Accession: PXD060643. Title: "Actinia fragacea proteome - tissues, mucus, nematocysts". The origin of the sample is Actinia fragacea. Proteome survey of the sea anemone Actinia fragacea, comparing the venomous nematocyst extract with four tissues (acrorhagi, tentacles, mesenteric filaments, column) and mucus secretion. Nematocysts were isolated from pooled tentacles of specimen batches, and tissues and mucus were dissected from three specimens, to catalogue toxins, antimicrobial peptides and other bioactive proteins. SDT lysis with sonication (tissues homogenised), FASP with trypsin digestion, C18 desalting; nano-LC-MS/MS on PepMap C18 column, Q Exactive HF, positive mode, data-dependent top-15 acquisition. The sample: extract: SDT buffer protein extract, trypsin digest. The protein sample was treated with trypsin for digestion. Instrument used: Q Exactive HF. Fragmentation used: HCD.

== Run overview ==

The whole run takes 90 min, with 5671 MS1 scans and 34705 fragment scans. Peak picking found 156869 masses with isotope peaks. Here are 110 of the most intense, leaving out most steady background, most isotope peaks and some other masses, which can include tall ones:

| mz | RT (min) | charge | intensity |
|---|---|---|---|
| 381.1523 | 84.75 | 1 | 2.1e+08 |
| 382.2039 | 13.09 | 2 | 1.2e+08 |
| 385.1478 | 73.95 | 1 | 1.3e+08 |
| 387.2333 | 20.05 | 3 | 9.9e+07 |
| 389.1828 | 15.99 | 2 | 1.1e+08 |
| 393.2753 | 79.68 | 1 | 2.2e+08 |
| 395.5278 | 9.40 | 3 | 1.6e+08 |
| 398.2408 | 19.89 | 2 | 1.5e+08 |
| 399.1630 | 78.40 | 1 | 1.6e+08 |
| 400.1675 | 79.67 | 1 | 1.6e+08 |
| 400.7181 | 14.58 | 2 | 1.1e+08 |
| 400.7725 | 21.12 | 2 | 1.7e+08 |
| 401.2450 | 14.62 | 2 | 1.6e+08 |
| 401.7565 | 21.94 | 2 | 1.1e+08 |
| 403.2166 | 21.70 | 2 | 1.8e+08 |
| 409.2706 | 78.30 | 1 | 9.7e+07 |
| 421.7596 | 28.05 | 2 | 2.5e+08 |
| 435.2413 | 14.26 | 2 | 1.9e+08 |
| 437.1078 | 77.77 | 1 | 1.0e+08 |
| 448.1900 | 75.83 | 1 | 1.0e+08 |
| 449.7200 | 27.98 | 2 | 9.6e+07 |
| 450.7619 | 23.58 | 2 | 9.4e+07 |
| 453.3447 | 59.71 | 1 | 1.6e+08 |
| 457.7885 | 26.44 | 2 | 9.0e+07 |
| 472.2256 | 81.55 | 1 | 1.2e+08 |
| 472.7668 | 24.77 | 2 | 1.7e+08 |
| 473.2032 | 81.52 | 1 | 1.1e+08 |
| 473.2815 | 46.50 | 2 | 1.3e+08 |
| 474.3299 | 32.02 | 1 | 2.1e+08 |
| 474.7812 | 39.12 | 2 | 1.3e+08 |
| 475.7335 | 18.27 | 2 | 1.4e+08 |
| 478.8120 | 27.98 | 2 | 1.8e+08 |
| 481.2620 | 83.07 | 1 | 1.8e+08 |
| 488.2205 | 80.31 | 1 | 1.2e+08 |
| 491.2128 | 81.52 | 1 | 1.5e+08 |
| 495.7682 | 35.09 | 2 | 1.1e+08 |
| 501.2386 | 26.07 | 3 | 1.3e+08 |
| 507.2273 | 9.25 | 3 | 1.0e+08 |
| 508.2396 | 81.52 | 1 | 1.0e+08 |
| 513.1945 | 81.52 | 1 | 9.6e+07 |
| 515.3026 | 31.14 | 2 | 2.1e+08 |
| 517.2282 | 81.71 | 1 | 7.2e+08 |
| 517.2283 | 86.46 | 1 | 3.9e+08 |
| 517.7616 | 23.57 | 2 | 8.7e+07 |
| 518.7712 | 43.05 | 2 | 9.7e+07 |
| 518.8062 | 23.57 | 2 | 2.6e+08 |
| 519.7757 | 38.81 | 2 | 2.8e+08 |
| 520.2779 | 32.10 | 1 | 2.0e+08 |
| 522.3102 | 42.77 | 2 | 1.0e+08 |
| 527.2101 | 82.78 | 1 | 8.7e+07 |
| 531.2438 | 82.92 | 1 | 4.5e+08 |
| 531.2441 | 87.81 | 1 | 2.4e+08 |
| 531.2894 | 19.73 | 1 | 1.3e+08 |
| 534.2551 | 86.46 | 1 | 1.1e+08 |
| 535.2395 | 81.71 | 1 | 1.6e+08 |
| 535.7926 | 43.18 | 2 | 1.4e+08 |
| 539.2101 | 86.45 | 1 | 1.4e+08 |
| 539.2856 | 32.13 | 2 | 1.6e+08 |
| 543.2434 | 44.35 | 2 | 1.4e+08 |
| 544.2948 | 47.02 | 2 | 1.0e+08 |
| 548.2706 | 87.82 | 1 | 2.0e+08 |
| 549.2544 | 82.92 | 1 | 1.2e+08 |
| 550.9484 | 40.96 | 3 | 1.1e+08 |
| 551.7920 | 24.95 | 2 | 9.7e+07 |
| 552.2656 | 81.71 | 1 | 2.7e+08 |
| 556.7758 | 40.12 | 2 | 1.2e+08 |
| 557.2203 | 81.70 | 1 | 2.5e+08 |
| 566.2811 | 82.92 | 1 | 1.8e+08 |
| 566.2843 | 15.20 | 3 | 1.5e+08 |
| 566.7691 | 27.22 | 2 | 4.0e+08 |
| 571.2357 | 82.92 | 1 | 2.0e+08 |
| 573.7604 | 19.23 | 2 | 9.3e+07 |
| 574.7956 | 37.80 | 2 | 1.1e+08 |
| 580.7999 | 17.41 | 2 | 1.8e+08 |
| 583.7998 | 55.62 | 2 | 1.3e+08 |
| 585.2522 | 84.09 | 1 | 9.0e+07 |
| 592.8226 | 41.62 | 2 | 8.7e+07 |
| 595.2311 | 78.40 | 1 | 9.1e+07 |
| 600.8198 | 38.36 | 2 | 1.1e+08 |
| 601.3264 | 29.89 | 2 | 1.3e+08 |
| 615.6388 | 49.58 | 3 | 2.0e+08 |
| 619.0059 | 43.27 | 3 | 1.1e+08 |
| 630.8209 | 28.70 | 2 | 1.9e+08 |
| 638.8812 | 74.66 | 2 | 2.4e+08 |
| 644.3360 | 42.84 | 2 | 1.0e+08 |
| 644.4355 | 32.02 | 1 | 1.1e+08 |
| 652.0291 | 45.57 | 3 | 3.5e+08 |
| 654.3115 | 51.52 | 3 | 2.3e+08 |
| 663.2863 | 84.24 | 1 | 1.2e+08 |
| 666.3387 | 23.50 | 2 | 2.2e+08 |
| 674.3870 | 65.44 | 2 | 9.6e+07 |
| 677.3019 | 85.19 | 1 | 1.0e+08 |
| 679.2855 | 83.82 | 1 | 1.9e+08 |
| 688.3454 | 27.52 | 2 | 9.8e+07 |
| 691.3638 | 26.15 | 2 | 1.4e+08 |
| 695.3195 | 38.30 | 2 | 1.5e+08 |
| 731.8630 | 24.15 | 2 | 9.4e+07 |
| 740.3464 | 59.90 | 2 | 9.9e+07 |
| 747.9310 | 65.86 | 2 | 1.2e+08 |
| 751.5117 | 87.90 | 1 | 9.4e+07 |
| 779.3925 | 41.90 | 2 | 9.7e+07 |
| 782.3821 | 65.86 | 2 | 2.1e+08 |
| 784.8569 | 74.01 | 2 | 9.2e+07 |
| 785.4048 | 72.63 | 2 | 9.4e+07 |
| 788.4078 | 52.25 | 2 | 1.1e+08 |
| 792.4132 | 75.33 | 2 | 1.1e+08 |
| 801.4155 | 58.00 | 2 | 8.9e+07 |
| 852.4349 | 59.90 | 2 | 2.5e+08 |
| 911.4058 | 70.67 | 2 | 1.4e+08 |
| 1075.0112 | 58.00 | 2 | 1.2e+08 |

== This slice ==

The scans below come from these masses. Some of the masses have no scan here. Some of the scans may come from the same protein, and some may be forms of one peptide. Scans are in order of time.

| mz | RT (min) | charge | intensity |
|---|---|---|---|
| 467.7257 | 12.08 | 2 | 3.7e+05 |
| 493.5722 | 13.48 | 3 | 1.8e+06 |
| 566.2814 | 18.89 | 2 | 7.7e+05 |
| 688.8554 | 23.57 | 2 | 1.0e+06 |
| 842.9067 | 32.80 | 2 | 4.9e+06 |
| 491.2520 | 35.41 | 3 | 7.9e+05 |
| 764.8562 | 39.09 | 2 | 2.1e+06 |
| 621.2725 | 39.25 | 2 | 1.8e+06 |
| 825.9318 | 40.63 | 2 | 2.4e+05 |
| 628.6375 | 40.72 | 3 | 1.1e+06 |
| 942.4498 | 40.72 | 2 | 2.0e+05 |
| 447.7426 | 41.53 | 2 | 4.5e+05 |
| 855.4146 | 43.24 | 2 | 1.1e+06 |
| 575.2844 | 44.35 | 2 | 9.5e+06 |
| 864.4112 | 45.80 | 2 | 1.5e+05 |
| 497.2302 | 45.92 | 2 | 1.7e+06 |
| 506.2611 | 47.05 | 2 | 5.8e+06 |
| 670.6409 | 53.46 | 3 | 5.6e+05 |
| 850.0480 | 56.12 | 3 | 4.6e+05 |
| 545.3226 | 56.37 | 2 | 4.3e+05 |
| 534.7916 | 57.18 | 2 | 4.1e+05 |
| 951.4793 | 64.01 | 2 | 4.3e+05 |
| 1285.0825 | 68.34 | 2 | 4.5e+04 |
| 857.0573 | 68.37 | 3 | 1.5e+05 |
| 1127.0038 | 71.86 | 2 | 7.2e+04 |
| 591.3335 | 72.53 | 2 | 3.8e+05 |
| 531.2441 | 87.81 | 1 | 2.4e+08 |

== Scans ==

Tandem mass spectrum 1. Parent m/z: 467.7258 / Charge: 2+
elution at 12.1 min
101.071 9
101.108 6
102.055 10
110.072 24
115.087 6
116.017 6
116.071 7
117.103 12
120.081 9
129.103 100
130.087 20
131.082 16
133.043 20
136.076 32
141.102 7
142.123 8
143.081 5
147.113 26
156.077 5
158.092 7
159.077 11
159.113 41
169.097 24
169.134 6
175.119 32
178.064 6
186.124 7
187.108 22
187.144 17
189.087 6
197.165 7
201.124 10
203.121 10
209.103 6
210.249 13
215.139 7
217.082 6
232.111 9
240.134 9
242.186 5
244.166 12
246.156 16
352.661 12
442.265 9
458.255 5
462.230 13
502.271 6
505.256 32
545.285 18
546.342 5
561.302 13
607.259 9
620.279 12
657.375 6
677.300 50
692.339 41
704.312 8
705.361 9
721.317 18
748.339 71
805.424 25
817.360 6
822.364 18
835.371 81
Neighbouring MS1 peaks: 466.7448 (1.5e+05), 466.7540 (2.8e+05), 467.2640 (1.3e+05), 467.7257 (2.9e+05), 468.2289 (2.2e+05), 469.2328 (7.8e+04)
Proposed sequence: VSAGDC[Carbamidomethyl]AVR
Estimated confidence: confident
From: Betaine--homocysteine S-methyltransferase 1-like (LOC116294619, A0A6P8HSE7, Actinia tenebrosa)
Peaks accounted for: y1 = 175.119, y4 = 505.256, y5 = 620.279, y6 = 677.300, y7 = 748.339, y8 = 835.371, b2 = 187.108, y1-NH3 = 158.092, y8-H2O = 817.360, b2-H2O = 169.097, b3-H2O = 240.134, a2 = 159.113, Imm-C(cam) = 133.043

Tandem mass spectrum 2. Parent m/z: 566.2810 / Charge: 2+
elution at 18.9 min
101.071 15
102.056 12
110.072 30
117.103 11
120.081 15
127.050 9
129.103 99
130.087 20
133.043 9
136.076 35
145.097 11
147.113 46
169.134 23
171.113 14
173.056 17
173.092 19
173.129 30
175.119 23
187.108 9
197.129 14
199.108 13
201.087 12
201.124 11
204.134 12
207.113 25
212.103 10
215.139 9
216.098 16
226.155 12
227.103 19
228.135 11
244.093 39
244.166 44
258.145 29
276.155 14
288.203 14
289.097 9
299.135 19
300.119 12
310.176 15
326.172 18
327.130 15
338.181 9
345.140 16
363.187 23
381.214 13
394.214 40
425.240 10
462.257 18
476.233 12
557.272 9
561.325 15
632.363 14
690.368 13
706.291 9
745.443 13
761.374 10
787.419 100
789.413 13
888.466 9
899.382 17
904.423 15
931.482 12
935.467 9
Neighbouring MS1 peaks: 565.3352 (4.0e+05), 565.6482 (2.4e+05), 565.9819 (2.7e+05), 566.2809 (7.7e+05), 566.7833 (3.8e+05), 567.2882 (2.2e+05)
Proposed sequence: no confident match

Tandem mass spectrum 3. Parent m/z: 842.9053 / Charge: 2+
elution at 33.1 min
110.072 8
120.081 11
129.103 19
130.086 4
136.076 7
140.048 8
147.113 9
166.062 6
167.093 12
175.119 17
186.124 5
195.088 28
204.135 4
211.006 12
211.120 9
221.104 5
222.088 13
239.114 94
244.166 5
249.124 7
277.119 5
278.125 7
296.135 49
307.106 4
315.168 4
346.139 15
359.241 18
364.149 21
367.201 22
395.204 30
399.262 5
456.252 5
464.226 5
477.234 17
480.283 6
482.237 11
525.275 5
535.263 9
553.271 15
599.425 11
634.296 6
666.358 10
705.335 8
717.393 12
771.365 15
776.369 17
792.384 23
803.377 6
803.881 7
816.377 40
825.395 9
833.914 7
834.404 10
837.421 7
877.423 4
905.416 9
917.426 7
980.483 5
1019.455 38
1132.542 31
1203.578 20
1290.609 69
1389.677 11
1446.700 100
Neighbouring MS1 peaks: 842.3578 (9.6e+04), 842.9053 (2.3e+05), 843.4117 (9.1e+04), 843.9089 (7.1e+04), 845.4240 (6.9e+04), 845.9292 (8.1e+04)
Proposed sequence: THGVSAINEAAC[Carbamidomethyl]DIAR
Estimated confidence: confident
From: Betaine--homocysteine S-methyltransferase 1-like (LOC116294619, A0A6P8HSE7, Actinia tenebrosa)
Peaks accounted for: y1 = 175.119, y3 = 359.241, y5 = 634.296, y6 = 705.335, y7 = 776.369, y8 = 905.416, y9 = 1019.455, y10 = 1132.542, y11 = 1203.578, y12 = 1290.609, y13 = 1389.677, y14 = 1446.700, y15++ = 792.384, b2 = 239.114, b3 = 296.135, b4 = 395.204, b5 = 482.237, b6 = 553.271, b7 = 666.358, b10 = 980.483, y4-H2O = 456.252, b2-H2O = 221.104, b3-H2O = 278.125, b5-H2O = 464.226, b6-H2O = 535.263, a2 = 211.120, a6 = 525.275, int. HG-CO = 167.093, int. HG = 195.088, int. GVSA = 315.168, Imm-H = 110.072

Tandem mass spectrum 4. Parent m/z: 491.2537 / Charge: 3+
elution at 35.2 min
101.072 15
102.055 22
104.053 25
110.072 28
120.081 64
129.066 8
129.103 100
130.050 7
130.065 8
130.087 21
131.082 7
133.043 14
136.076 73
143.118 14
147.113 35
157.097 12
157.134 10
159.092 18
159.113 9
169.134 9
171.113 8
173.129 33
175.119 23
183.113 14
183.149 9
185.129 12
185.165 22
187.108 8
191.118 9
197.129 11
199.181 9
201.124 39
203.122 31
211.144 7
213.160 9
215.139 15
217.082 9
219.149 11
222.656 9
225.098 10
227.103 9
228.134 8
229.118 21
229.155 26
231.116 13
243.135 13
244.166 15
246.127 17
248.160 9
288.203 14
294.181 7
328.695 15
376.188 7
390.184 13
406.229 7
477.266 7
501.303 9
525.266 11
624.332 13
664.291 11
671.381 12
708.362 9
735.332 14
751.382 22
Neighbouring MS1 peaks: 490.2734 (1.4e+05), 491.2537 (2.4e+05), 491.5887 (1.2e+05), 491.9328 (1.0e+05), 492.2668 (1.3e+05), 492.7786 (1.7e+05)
Proposed sequence: KGDYEAALVNYTK
Estimated confidence: confident
From: Protein unc-45 homolog B (LOC116306886, A0A6P8J088, Actinia tenebrosa)
Peaks accounted for: y1 = 147.113, y2 = 248.160, y4 = 525.266, y5 = 624.332, b6 = 664.291, b7 = 735.332, y1-H2O = 129.103, y1-NH3 = 130.087, Imm-E = 102.055, Imm-Y = 136.076

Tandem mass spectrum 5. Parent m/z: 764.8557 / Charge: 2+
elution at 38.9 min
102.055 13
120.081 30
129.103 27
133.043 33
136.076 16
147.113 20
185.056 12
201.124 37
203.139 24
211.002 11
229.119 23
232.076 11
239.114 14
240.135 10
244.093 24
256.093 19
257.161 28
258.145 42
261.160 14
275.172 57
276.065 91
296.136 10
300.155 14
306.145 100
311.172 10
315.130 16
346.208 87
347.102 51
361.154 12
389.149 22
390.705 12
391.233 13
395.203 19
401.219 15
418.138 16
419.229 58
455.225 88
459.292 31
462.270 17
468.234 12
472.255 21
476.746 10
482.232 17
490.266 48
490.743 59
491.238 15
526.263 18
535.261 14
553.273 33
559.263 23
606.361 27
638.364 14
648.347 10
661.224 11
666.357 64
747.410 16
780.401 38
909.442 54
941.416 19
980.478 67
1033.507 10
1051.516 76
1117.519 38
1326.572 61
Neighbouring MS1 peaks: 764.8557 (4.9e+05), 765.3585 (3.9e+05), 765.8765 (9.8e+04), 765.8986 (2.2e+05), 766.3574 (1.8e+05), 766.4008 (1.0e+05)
Relative to scan 3, the neutral mass is about 156.10 Da lighter. The peaks in common include scan 3's b2, b3, b4, b5, b6, b7 and b10. Moved by the same mass: scan 3's y3 to 203.139 (y2 here).
Proposed sequence: THGVSAINEAAC[Carbamidomethyl]DIA
Estimated confidence: confident
From: Betaine--homocysteine S-methyltransferase 1-like (LOC116294619, A0A6P8HSE7, Actinia tenebrosa)
Peaks accounted for: y2 = 203.139, b2 = 239.114, b3 = 296.136, b4 = 395.203, b5 = 482.232, b6 = 553.273, b7 = 666.357, b8 = 780.401, b8++ = 390.705, b9 = 909.442, b9++ = 455.225, b10 = 980.478, b10++ = 490.743, b11 = 1051.516, b11++ = 526.263, b13 = 1326.572, y3-H2O = 300.155, b6-H2O = 535.261, b7-H2O = 648.347, b11-H2O = 1033.507, a7 = 638.364, int. VSA-H2O = 240.135, int. VSA = 258.145, int. NEA = 315.130, int. AC[Carbamidomethyl]D = 347.102, int. C[Carbamidomethyl]DI = 389.149, int. AAC[Carbamidomethyl]D = 418.138, Imm-E = 102.055, Imm-C(cam) = 133.043

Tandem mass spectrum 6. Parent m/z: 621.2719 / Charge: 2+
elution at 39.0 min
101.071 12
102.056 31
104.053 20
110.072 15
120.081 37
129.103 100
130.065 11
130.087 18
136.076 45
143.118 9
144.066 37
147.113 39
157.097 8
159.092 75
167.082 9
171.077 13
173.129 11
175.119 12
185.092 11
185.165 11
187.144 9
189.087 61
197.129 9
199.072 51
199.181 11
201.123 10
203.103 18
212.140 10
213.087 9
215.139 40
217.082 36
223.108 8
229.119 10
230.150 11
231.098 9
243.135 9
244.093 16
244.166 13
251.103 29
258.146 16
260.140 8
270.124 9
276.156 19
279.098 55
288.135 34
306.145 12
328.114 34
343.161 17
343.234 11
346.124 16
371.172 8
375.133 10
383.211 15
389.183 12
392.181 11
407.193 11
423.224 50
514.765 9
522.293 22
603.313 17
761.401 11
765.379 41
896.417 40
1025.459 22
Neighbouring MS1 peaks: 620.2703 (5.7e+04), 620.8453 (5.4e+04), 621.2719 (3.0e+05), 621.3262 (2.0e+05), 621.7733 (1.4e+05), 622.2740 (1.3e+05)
Proposed sequence: DTEMNEVFEK
Estimated confidence: confident
From: Betaine--homocysteine S-methyltransferase 1-like (LOC116294619, A0A6P8HSE7, Actinia tenebrosa)
Peaks accounted for: y1 = 147.113, y2 = 276.156, y3 = 423.224, y4 = 522.293, y6 = 765.379, y7 = 896.417, y8 = 1025.459, b2 = 217.082, b3 = 346.124, y1-H2O = 129.103, y1-NH3 = 130.087, y2-H2O = 258.146, b2-H2O = 199.072, b3-H2O = 328.114, a2 = 189.087, int. NEV = 343.161, int. EMN = 375.133, Imm-E = 102.056, Imm-M = 104.053, Imm-F = 120.081

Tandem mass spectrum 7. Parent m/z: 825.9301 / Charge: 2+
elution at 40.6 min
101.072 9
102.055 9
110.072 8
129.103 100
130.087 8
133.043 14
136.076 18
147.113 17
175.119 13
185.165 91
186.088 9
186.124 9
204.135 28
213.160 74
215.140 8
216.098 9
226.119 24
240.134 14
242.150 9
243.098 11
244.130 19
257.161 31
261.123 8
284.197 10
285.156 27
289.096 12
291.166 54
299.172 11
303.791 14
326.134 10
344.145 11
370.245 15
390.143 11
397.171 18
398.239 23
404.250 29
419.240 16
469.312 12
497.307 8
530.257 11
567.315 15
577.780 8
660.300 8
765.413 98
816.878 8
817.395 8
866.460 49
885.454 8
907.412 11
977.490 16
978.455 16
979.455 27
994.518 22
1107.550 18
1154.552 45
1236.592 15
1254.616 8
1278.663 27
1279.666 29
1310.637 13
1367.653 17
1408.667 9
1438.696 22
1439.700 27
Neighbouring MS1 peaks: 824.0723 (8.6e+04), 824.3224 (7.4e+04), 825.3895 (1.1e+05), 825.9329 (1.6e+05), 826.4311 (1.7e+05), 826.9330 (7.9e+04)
Proposed sequence: LVAGGVC[Carbamidomethyl]QTPTYLSGK
Estimated confidence: confident
From: Betaine--homocysteine S-methyltransferase 1-like (LOC116294619, A0A6P8HSE7, Actinia tenebrosa)
Peaks accounted for: y1 = 147.113, y2 = 204.135, y3 = 291.166, y4 = 404.250, y5 = 567.315, y7 = 765.413, y8 = 866.460, y9 = 994.518, y10 = 1154.552, y10++ = 577.780, y12 = 1310.637, y13 = 1367.653, y14 = 1438.696, b2 = 213.160, b3 = 284.197, b5 = 398.239, b6 = 497.307, y1-H2O = 129.103, y1-NH3 = 130.087, y2-H2O = 186.124, y9-NH3 = 977.490, y11-NH3 = 1236.592, a2 = 185.165, a5 = 370.245, a6 = 469.312, int. AGG = 186.088, int. VAGG = 285.156, int. C[Carbamidomethyl]Q = 289.096, int. C[Carbamidomethyl]QT = 390.143, Imm-Q = 101.072, Imm-C(cam) = 133.043, Imm-Y = 136.076, y14 M+1 = 1439.700

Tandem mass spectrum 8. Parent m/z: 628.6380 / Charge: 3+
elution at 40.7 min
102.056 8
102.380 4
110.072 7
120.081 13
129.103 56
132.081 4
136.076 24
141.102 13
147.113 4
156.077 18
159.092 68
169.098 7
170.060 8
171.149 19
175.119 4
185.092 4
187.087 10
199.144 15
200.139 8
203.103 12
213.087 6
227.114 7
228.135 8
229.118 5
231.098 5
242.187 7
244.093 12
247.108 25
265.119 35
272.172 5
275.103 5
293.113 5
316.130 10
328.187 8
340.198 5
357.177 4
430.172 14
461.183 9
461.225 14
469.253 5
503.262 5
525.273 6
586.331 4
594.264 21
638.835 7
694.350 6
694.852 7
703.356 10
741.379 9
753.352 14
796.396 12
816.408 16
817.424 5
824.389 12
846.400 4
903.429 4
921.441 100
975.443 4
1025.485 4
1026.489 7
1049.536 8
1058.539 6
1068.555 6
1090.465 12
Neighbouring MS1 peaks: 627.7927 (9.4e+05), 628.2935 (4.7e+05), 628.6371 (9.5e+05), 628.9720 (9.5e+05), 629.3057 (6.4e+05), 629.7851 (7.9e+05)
Proposed sequence: EYWENLKPASGRPYSS
Estimated confidence: confident
From: Betaine--homocysteine S-methyltransferase 1-like (LOC116294619, A0A6P8HSE7, Actinia tenebrosa)
Peaks accounted for: y7 = 753.352, y8 = 824.389, y9 = 921.441, y9++ = 461.225, y10 = 1049.536, y10++ = 525.273, y12++ = 638.835, y13++ = 703.356, y14++ = 796.396, b2 = 293.113, y9-H2O = 903.429, y13-H2O++ = 694.350, b2-H2O = 275.103, b3-H2O = 461.183, a1 = 102.056, a2 = 265.119, int. PA-CO = 141.102, int. PA = 169.098, int. NL-CO = 200.139, int. NL = 228.135, int. LK = 242.187, int. EN = 244.093, int. WE = 316.130, int. ENL = 357.177, int. WEN = 430.172, int. PASGR = 469.253, Imm-Y = 136.076, Imm-W = 159.092, y13-H2O++ M+1 = 694.852

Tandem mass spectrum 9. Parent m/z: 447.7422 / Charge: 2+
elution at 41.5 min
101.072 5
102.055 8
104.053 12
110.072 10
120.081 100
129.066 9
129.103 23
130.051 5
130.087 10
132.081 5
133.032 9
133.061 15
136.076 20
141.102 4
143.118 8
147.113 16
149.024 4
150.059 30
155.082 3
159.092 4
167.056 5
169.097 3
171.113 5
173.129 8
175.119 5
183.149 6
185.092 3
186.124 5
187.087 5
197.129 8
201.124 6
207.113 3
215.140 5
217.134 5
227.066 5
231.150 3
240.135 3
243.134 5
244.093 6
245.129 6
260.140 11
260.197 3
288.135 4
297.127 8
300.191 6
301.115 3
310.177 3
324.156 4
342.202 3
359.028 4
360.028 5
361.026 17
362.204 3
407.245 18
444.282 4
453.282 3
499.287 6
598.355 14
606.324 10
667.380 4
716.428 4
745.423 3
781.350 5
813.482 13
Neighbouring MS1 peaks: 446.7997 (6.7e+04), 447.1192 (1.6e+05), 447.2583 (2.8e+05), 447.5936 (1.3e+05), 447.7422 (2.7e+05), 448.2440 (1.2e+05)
Proposed sequence: no reliable match

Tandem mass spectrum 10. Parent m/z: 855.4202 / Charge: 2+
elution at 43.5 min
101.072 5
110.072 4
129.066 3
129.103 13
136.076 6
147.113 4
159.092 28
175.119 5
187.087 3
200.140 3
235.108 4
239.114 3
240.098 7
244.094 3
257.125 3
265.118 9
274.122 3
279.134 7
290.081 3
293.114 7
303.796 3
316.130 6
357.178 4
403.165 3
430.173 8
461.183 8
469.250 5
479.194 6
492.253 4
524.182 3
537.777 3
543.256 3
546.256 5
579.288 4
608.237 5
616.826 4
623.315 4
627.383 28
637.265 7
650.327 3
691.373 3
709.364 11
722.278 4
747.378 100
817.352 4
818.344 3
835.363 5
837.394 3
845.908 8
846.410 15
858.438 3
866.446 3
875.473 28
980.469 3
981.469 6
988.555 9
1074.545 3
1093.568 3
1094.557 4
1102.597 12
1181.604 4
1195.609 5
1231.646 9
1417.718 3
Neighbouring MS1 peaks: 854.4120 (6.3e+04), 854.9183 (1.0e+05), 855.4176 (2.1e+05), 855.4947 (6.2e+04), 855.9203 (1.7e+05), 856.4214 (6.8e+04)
Relative to scan 8, the neutral mass is about 174.07 Da lighter. The peaks in common include scan 8's b2. Shifted by that mass, divided by the ion's charge: scan 8's y7 to 579.288 (y5 here), y8 to 650.327 (y6 here), y9 to 747.378 (y7 here), y10 to 875.473 (y8 here), y14++ to 709.364 (y12++ here).
Proposed sequence: EYWENLKPASGRPY
Estimated confidence: confident
From: Betaine--homocysteine S-methyltransferase 1-like (LOC116294619, A0A6P8HSE7, Actinia tenebrosa)
Peaks accounted for: y2 = 279.134, y4 = 492.253, y5 = 579.288, y6 = 650.327, y7 = 747.378, y8 = 875.473, y9 = 988.555, y10 = 1102.597, y11 = 1231.646, y12 = 1417.718, y12++ = 709.364, b2 = 293.114, b3 = 479.194, b4 = 608.237, b5 = 722.278, b6 = 835.363, y8-NH3 = 858.438, b3-H2O = 461.183, b6-H2O = 817.352, b6-NH3 = 818.344, a2 = 265.118, p-H2O++ = 846.410, int. EN = 244.094, int. WE = 316.130, int. ENL = 357.178, int. WEN = 430.173, int. PASGR = 469.250, int. WENL = 543.256, Imm-Y = 136.076, Imm-W = 159.092

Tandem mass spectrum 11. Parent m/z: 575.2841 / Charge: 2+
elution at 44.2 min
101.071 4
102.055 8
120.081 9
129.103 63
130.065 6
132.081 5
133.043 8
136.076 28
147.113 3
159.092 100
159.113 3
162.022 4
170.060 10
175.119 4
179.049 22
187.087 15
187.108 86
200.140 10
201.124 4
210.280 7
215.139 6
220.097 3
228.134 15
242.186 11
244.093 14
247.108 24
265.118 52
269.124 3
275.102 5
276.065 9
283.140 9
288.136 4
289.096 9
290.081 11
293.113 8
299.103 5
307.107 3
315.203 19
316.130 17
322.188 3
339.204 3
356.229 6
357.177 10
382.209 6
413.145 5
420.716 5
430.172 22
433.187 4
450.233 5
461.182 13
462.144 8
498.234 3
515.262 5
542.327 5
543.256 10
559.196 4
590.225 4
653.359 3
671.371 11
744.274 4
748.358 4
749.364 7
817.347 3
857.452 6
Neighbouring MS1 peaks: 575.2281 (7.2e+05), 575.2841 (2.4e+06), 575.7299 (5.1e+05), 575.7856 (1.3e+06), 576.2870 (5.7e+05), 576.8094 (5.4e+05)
Relative to scan 10, this peptide measures about 560.27 Da lighter. Recurring here: that scan's b2. Moved by the same mass: scan 10's y7 to 187.108 (y2 here), y8 to 315.203 (y3 here), y10 to 542.327 (y5 here), y11 to 671.371 (y6 here), y12 to 857.452 (y7 here).
Proposed sequence: EYWENLKPA
Estimated confidence: confident
From: Betaine--homocysteine S-methyltransferase 1-like (LOC116294619, A0A6P8HSE7, Actinia tenebrosa)
Peaks accounted for: y2 = 187.108, y3 = 315.203, y5 = 542.327, y6 = 671.371, y7 = 857.452, b2 = 293.113, y6-H2O = 653.359, y7-NH3++ = 420.716, b2-H2O = 275.102, b3-H2O = 461.182, b4-H2O = 590.225, b6-H2O = 817.347, a1 = 102.055, a2 = 265.118, int. NL-CO = 200.140, int. NL = 228.134, int. LK = 242.186, int. EN = 244.093, int. WE-CO = 288.136, int. WE = 316.130, int. NLK = 356.229, int. ENL = 357.177, int. WEN = 430.172, int. WENL = 543.256, Imm-Y = 136.076, Imm-W = 159.092

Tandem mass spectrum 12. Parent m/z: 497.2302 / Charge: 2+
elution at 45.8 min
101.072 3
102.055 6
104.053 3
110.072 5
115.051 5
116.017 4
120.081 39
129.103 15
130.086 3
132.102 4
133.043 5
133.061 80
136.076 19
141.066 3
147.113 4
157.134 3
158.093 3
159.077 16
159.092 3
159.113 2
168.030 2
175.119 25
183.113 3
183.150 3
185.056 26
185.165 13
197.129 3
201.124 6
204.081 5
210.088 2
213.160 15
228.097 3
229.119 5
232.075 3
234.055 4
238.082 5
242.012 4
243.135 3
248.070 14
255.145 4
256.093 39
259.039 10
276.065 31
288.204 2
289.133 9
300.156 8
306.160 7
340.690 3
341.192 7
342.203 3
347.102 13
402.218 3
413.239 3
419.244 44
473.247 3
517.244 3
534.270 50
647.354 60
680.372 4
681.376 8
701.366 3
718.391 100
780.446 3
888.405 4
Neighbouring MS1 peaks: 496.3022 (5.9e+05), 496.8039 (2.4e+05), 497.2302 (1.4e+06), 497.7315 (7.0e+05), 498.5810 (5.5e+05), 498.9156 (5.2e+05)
Proposed sequence: DC[Carbamidomethyl]ALDLMR
Estimated confidence: confident
From: F-actin-capping protein subunit beta (LOC116303685, A0A6P8IPY4, Actinia tenebrosa)
Peaks accounted for: y1 = 175.119, y2 = 306.160, y3 = 419.244, y4 = 534.270, y5 = 647.354, y6 = 718.391, b2 = 276.065, b3 = 347.102, y1-NH3 = 158.093, y2-NH3 = 289.133, y3-NH3 = 402.218, y4-NH3 = 517.244, y6-NH3 = 701.366, a2 = 248.070, int. LD-CO = 201.124, int. C[Carbamidomethyl]A-CO = 204.081, int. LD = 229.119, int. C[Carbamidomethyl]A = 232.075, int. ALD = 300.156, int. LDL = 342.203, int. ALDL = 413.239, Imm-M = 104.053, Imm-C(cam) = 133.043

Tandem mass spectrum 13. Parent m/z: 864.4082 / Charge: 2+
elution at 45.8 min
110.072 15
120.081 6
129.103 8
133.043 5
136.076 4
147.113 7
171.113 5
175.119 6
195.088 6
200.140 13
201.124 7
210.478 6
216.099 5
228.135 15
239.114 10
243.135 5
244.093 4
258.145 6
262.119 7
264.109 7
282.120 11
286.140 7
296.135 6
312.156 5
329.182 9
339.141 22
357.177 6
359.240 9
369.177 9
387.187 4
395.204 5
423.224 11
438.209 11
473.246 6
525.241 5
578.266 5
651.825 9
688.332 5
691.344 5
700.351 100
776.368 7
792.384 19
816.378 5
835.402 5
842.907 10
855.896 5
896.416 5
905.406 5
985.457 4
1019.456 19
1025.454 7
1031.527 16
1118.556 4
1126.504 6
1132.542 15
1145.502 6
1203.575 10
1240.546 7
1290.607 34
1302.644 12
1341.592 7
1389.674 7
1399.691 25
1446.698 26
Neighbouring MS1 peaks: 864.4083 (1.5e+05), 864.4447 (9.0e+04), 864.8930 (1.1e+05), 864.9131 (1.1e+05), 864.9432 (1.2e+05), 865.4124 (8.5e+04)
Relative to scan 3, this peptide measures about 43.01 Da heavier. The peaks in common include scan 3's y8, y9, y10, y11, y12, y13, y14 and y15++. Moved by the same mass: scan 3's b2 to 282.120, b3 to 339.141, b4 to 438.209, b5 to 525.241.
Proposed sequence: [Carbamyl]-THGVSAINEAAC[Carbamidomethyl]DIAR
Estimated confidence: probable
From: Betaine--homocysteine S-methyltransferase 1-like (LOC116294619, A0A6P8HSE7, Actinia tenebrosa)
Peaks accounted for: y1 = 175.119, y3 = 359.240, y7 = 776.368, y8 = 905.406, y9 = 1019.456, y10 = 1132.542, y11 = 1203.575, y12 = 1290.607, y13 = 1389.674, y14 = 1446.698, y15++ = 792.384, b2 = 282.120, b3 = 339.141, b4 = 438.209, b5 = 525.241, b2-H2O = 264.109, b6-H2O = 578.266, b7-H2O = 691.344, p-NH3++ = 855.896, int. VSA = 258.145, int. INE = 357.177, Imm-H = 110.072, Imm-C(cam) = 133.043

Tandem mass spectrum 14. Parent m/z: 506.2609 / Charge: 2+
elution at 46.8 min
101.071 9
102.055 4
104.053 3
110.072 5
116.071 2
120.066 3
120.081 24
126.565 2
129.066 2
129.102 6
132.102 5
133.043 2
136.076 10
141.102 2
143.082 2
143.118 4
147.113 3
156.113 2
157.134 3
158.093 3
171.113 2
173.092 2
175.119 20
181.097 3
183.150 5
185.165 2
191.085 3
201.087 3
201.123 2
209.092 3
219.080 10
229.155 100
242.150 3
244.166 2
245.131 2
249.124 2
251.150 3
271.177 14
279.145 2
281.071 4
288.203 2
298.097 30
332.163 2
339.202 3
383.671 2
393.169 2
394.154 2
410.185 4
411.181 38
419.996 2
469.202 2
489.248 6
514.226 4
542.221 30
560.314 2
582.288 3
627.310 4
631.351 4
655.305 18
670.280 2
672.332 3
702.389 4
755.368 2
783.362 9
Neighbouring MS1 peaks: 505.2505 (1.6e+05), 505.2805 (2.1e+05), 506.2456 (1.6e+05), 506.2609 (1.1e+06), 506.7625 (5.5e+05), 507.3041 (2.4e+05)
Proposed sequence: C[Carbamidomethyl]HLMIQPL
Estimated confidence: confident
From: Betaine--homocysteine S-methyltransferase 1-like (LOC116294619, A0A6P8HSE7, Actinia tenebrosa)
Peaks accounted for: y1 = 132.102, y2 = 229.155, b2 = 298.097, b3 = 411.181, b4 = 542.221, b5 = 655.305, b6 = 783.362, y3-H2O = 339.202, b3-H2O = 393.169, b6-NH3++ = 383.671, a1 = 133.043, a4 = 514.226, a5 = 627.310, a6 = 755.368, int. IQ = 242.150, int. LM = 245.131, int. HL = 251.150, Imm-Q = 101.071, Imm-M = 104.053, Imm-H = 110.072

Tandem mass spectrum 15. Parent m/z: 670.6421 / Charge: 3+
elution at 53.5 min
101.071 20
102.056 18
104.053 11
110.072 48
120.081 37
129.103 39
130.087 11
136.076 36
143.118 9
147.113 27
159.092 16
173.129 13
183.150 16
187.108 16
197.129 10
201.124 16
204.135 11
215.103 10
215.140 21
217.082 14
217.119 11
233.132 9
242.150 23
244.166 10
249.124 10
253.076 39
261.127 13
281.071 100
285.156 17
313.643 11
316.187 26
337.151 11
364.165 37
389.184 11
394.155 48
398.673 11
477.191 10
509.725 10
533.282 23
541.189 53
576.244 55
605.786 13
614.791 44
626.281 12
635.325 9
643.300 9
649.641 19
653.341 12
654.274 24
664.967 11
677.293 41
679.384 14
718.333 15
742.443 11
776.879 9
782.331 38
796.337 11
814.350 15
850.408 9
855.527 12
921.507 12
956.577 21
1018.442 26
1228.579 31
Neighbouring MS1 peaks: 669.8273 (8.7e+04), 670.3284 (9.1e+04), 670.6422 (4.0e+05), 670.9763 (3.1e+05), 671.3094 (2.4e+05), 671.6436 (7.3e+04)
Proposed sequence: C[Pyro-carbamidomethyl]HLMIQPLGYHTPDC[Carbamidomethyl]GK
Estimated confidence: likely
From: Betaine--homocysteine S-methyltransferase 1-like (LOC116294619, A0A6P8HSE7, Actinia tenebrosa), if the peptide is right
Peaks accounted for: y1 = 147.113, y2 = 204.135, y3 = 364.165, y5 = 576.244, y6 = 677.293, y7 = 814.350, b2 = 281.071, b3 = 394.155, y1-H2O = 129.103, y1-NH3 = 130.087, y2-NH3 = 187.108, y7-H2O = 796.337, y7-H2O++ = 398.673, a2 = 253.076, p-NH3+++ = 664.967, Imm-Q = 101.071, Imm-M = 104.053, Imm-H = 110.072, Imm-Y = 136.076

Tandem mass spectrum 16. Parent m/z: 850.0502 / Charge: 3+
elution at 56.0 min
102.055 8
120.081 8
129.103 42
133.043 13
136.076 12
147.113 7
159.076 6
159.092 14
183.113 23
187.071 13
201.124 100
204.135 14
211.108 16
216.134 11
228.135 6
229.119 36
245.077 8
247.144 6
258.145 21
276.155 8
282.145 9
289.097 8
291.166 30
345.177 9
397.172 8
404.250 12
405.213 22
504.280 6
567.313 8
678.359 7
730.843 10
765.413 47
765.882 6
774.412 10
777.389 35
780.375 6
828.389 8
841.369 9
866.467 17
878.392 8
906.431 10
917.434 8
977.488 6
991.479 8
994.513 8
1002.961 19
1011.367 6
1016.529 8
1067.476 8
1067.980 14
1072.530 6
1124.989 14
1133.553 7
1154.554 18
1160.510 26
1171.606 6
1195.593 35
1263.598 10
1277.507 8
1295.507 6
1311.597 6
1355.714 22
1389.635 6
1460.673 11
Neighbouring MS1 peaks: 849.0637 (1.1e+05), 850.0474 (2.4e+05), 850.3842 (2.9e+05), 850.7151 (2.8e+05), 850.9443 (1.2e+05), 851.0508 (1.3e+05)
Proposed sequence: no reliable match

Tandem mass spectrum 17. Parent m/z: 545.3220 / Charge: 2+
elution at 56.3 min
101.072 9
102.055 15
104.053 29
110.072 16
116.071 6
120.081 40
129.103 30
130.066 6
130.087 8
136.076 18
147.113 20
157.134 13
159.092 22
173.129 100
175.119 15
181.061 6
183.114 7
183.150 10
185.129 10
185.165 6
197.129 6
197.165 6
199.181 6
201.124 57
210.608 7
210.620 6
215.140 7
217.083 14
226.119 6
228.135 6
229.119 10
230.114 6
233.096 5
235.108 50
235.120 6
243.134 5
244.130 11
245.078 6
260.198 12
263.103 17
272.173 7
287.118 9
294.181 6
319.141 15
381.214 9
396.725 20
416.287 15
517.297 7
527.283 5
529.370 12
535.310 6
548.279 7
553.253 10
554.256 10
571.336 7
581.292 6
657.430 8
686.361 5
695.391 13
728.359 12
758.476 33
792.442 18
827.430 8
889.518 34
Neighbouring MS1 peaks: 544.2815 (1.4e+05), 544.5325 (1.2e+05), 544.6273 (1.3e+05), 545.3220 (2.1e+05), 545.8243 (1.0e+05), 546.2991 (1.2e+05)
Proposed sequence: SLMTQLGVLK
Estimated confidence: confident
From: Uncharacterized methyltransferase C25B8.09-like (LOC116289902, A0A6P8HJD3, Actinia tenebrosa)
Peaks accounted for: y1 = 147.113, y2 = 260.198, y4 = 416.287, y5 = 529.370, y6 = 657.430, y7 = 758.476, y8 = 889.518, b2 = 201.124, y1-H2O = 129.103, y1-NH3 = 130.087, b2-H2O = 183.114, a2 = 173.129, Imm-Q = 101.072, Imm-M = 104.053

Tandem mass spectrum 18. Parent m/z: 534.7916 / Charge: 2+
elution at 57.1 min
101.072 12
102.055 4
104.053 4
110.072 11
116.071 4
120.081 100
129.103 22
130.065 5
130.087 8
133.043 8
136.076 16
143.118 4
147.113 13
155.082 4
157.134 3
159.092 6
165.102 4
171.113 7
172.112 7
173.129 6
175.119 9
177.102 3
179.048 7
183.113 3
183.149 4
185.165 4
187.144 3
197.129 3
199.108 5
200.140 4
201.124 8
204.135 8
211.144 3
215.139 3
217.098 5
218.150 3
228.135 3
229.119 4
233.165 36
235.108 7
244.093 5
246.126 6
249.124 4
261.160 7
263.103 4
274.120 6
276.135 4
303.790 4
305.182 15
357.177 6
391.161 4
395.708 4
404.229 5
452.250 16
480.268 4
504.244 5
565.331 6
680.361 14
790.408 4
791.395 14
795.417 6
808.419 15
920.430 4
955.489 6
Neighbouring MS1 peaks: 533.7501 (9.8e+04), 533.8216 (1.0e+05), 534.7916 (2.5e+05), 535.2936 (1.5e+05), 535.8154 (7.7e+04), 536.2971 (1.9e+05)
Proposed sequence: LFQDIFTGK
Estimated confidence: confident
From: Translationally-controlled tumor protein homolog (LOC116291963, A0A6P8HQX1, Actinia tenebrosa)
Peaks accounted for: y1 = 147.113, y2 = 204.135, y3 = 305.182, y4 = 452.250, y5 = 565.331, y6 = 680.361, y7 = 808.419, y8 = 955.489, b2 = 261.160, b4 = 504.244, y1-H2O = 129.103, y1-NH3 = 130.087, y7-H2O = 790.408, y7-NH3 = 791.395, y7-H2O++ = 395.708, a2 = 233.165, int. DI-CO = 201.124, int. DI = 229.119, int. QD = 244.093, int. FT = 249.124, int. FQ = 276.135, int. QDI = 357.177, int. FQD = 391.161, Imm-Q = 101.072, Imm-F = 120.081

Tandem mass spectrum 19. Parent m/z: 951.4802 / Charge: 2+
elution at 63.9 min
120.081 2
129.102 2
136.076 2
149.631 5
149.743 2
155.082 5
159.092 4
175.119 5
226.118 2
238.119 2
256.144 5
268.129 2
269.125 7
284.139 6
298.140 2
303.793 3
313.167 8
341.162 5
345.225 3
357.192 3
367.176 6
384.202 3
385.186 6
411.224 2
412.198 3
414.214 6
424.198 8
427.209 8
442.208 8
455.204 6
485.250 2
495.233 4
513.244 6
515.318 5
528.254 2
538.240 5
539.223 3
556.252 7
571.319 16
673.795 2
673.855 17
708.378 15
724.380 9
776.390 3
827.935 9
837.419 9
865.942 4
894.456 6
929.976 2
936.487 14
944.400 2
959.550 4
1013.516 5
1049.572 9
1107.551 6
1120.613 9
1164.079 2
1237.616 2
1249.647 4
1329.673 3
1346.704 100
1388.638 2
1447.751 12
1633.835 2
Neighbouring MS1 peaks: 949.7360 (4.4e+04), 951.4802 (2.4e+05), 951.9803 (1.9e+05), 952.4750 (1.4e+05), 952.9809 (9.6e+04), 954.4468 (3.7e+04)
Proposed sequence: [Carbamyl]-AGPWTPEAIVEHPEAVR
Estimated confidence: probable
From: Betaine--homocysteine S-methyltransferase 1-like (LOC116294619, A0A6P8HSE7, Actinia tenebrosa)
Peaks accounted for: y1 = 175.119, y3 = 345.225, y5 = 571.319, y6 = 708.378, y7 = 837.419, y8 = 936.487, y9 = 1049.572, y10 = 1120.613, y11 = 1249.647, y12 = 1346.704, y12++ = 673.855, y13 = 1447.751, y13++ = 724.380, y14 = 1633.835, y15++ = 865.942, y16++ = 894.456, b3 = 269.125, b4 = 455.204, b5 = 556.252, y12-NH3 = 1329.673, b5-H2O = 538.240, a4 = 427.209, a5 = 528.254, int. GP = 155.082, int. PW-CO = 256.144, int. PW = 284.139, int. PEA = 298.140, int. GPW = 341.162, int. PWT-H2O = 367.176, int. PWT = 385.186, int. PEAI = 411.224, int. GPWT = 442.208, Imm-W = 159.092

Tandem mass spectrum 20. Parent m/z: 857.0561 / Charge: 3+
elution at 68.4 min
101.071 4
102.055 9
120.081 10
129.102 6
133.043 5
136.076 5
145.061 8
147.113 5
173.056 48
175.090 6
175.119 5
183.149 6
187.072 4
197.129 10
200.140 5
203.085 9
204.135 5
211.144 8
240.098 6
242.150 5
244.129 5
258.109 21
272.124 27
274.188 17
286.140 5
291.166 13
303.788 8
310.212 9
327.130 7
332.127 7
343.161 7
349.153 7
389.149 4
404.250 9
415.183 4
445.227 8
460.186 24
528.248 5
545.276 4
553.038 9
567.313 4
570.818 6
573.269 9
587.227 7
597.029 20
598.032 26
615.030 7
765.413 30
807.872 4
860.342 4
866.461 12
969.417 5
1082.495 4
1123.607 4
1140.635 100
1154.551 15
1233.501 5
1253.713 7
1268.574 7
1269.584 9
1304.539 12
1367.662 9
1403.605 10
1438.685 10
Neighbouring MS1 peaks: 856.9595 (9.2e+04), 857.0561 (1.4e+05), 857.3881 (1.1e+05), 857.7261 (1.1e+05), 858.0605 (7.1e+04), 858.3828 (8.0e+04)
Against scan 7, this peptide measures about 918.30 Da heavier. The peaks in common include scan 7's y2, y3, y4, y5, y7, y8, y10 and y13.
Proposed sequence: [Carbamyl]-EVADEGDC[Carbamidomethyl]LVAGGVC[Carbamidomethyl]QTPTYLSGK
Estimated confidence: probable
From: Betaine--homocysteine S-methyltransferase 1-like (LOC116294619, A0A6P8HSE7, Actinia tenebrosa)
Peaks accounted for: y1 = 147.113, y2 = 204.135, y3 = 291.166, y4 = 404.250, y5 = 567.313, y7 = 765.413, y8 = 866.461, y10 = 1154.551, y13 = 1367.662, b1 = 173.056, b2 = 272.124, b3 = 343.161, b5 = 587.227, y1-H2O = 129.102, a1 = 145.061, a2 = 244.129, int. VAD = 286.140, int. DC[Carbamidomethyl]L = 389.149, int. VADE = 415.183, Imm-Q = 101.071, Imm-E = 102.055, Imm-C(cam) = 133.043, Imm-Y = 136.076

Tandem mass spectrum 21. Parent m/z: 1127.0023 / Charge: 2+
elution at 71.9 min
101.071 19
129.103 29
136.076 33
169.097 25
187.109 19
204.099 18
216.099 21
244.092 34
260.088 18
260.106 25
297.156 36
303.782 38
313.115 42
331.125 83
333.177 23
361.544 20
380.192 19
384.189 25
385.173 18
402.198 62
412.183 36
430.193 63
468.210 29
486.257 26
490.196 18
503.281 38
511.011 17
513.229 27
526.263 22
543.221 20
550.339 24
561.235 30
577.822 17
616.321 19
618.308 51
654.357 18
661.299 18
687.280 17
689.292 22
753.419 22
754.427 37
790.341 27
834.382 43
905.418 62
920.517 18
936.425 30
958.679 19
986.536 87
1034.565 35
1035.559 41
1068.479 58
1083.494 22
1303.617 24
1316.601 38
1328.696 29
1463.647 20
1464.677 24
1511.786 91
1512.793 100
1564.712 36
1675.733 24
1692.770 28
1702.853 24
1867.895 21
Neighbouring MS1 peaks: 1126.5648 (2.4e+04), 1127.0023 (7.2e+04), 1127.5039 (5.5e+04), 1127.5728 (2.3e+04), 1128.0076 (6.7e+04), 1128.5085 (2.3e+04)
Proposed sequence: AGADVM[Oxidation]QTFTFYASEDKLEN
Estimated confidence: probable
From: Betaine--homocysteine S-methyltransferase 1-like (LOC116294619, A0A6P8HSE7, Actinia tenebrosa)
Peaks accounted for: y4 = 503.281, y5 = 618.308, y7 = 834.382, y8 = 905.418, y9 = 1068.479, y11 = 1316.601, y13 = 1564.712, y14 = 1692.770, b6 = 561.235, b7 = 689.292, b8 = 790.341, y2-H2O = 244.092, y4-NH3 = 486.257, y14-NH3 = 1675.733, b6-H2O = 543.221, a2 = 101.071, a7 = 661.299, int. TFY = 412.183, int. DVM[Oxidation]Q = 490.196, Imm-Y = 136.076

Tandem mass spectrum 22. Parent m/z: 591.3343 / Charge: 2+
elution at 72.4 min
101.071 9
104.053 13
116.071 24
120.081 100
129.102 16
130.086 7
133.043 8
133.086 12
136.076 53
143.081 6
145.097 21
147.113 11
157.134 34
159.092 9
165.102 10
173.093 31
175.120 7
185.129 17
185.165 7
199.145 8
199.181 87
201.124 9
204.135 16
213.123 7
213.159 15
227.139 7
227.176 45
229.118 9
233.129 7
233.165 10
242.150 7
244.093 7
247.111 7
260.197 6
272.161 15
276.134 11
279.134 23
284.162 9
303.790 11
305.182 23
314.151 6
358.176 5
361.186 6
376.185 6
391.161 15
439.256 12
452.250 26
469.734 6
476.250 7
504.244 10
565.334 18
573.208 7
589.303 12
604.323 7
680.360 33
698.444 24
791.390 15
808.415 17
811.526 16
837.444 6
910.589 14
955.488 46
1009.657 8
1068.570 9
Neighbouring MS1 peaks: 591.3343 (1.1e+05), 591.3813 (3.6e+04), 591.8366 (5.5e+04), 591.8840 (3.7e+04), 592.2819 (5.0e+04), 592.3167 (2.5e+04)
Compared with scan 18, the neutral mass is about 113.09 Da heavier. Shared peaks include that scan's y1, y2, y3, y4, y5, y6, y7 and y8.
Proposed sequence: LLFQDIFTGK
Estimated confidence: confident
From: Translationally-controlled tumor protein homolog (LOC116291963, A0A6P8HQX1, Actinia tenebrosa)
Peaks accounted for: y1 = 147.113, y2 = 204.135, y3 = 305.182, y4 = 452.250, y5 = 565.334, y6 = 680.360, y7 = 808.415, y8 = 955.488, y9 = 1068.570, b2 = 227.176, y1-H2O = 129.102, y1-NH3 = 130.086, y7-NH3 = 791.390, y8-NH3++ = 469.734, a2 = 199.181, int. DI-CO = 201.124, int. DI = 229.118, int. QD = 244.093, int. FQ = 276.134, int. DIF = 376.185, int. FQD = 391.161, int. LFQD = 504.244, Imm-Q = 101.071, Imm-F = 120.081

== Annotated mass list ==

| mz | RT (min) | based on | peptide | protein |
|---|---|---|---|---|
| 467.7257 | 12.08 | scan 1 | VSAGDC[Carbamidomethyl]AVR | Betaine--homocysteine S-methyltransferase 1-like (A0A6P8HSE7) |
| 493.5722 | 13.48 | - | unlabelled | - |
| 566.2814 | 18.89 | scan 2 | unlabelled | - |
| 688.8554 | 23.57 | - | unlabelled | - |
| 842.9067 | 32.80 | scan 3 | THGVSAINEAAC[Carbamidomethyl]DIAR | Betaine--homocysteine S-methyltransferase 1-like (A0A6P8HSE7) |
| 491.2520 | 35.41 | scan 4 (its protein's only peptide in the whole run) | KGDYEAALVNYTK | Protein unc-45 homolog B (A0A6P8J088) (rests on one peptide) |
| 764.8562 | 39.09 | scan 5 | THGVSAINEAAC[Carbamidomethyl]DIA | Betaine--homocysteine S-methyltransferase 1-like (A0A6P8HSE7) |
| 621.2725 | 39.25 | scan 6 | DTEMNEVFEK | Betaine--homocysteine S-methyltransferase 1-like (A0A6P8HSE7) |
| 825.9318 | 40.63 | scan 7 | LVAGGVC[Carbamidomethyl]QTPTYLSGK | Betaine--homocysteine S-methyltransferase 1-like (A0A6P8HSE7) |
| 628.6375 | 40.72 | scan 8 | EYWENLKPASGRPYSS | Betaine--homocysteine S-methyltransferase 1-like (A0A6P8HSE7) |
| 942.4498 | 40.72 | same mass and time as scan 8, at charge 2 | EYWENLKPASGRPYSS | Betaine--homocysteine S-methyltransferase 1-like (A0A6P8HSE7) |
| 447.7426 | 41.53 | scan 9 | unlabelled | - |
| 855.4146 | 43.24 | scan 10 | EYWENLKPASGRPY | Betaine--homocysteine S-methyltransferase 1-like (A0A6P8HSE7) |
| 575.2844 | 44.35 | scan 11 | EYWENLKPA | Betaine--homocysteine S-methyltransferase 1-like (A0A6P8HSE7) |
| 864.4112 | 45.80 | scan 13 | [Carbamyl]-THGVSAINEAAC[Carbamidomethyl]DIAR | Betaine--homocysteine S-methyltransferase 1-like (A0A6P8HSE7) |
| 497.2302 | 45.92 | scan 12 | DC[Carbamidomethyl]ALDLMR | F-actin-capping protein subunit beta (A0A6P8IPY4) |
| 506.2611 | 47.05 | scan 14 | C[Carbamidomethyl]HLMIQPL | Betaine--homocysteine S-methyltransferase 1-like (A0A6P8HSE7) |
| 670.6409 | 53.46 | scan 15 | C[Pyro-carbamidomethyl]HLMIQPLGYHTPDC[Carbamidomethyl]GK (uncertain) | Betaine--homocysteine S-methyltransferase 1-like (A0A6P8HSE7), if the peptide is right |
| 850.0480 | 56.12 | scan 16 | unlabelled | - |
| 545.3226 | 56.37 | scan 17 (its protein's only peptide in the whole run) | SLMTQLGVLK | Uncharacterized methyltransferase C25B8.09-like (A0A6P8HJD3) (rests on one peptide) |
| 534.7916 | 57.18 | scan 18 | LFQDIFTGK | Translationally-controlled tumor protein homolog (A0A6P8HQX1) |
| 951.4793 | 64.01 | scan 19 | [Carbamyl]-AGPWTPEAIVEHPEAVR | Betaine--homocysteine S-methyltransferase 1-like (A0A6P8HSE7) |
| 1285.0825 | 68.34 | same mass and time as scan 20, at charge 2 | [Carbamyl]-EVADEGDC[Carbamidomethyl]LVAGGVC[Carbamidomethyl]QTPTYLSGK | Betaine--homocysteine S-methyltransferase 1-like (A0A6P8HSE7) |
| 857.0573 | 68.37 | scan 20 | [Carbamyl]-EVADEGDC[Carbamidomethyl]LVAGGVC[Carbamidomethyl]QTPTYLSGK | Betaine--homocysteine S-methyltransferase 1-like (A0A6P8HSE7) |
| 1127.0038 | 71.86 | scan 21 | AGADVM[Oxidation]QTFTFYASEDKLEN | Betaine--homocysteine S-methyltransferase 1-like (A0A6P8HSE7) |
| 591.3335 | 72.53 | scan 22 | LLFQDIFTGK | Translationally-controlled tumor protein homolog (A0A6P8HQX1) |
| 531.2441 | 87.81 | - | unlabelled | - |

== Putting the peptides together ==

- Scans 1, 3, 5, 6, 7, 8, 10, 11, 13, 14, 19, 20 and 21: 12 peptides of Betaine--homocysteine S-methyltransferase 1-like (LOC116294619, A0A6P8HSE7, Actinia tenebrosa). These scans cover residues 35-51, 60-79, 87-126, 190-198, 236-243, 344-359 and 385-394 of its 404 residues. Scan 15 may belong here too.
- Scans 18 and 22: 2 peptides of Translationally-controlled tumor protein homolog (LOC116291963, A0A6P8HQX1, Actinia tenebrosa). These scans cover residues 2-11 of its 179 residues.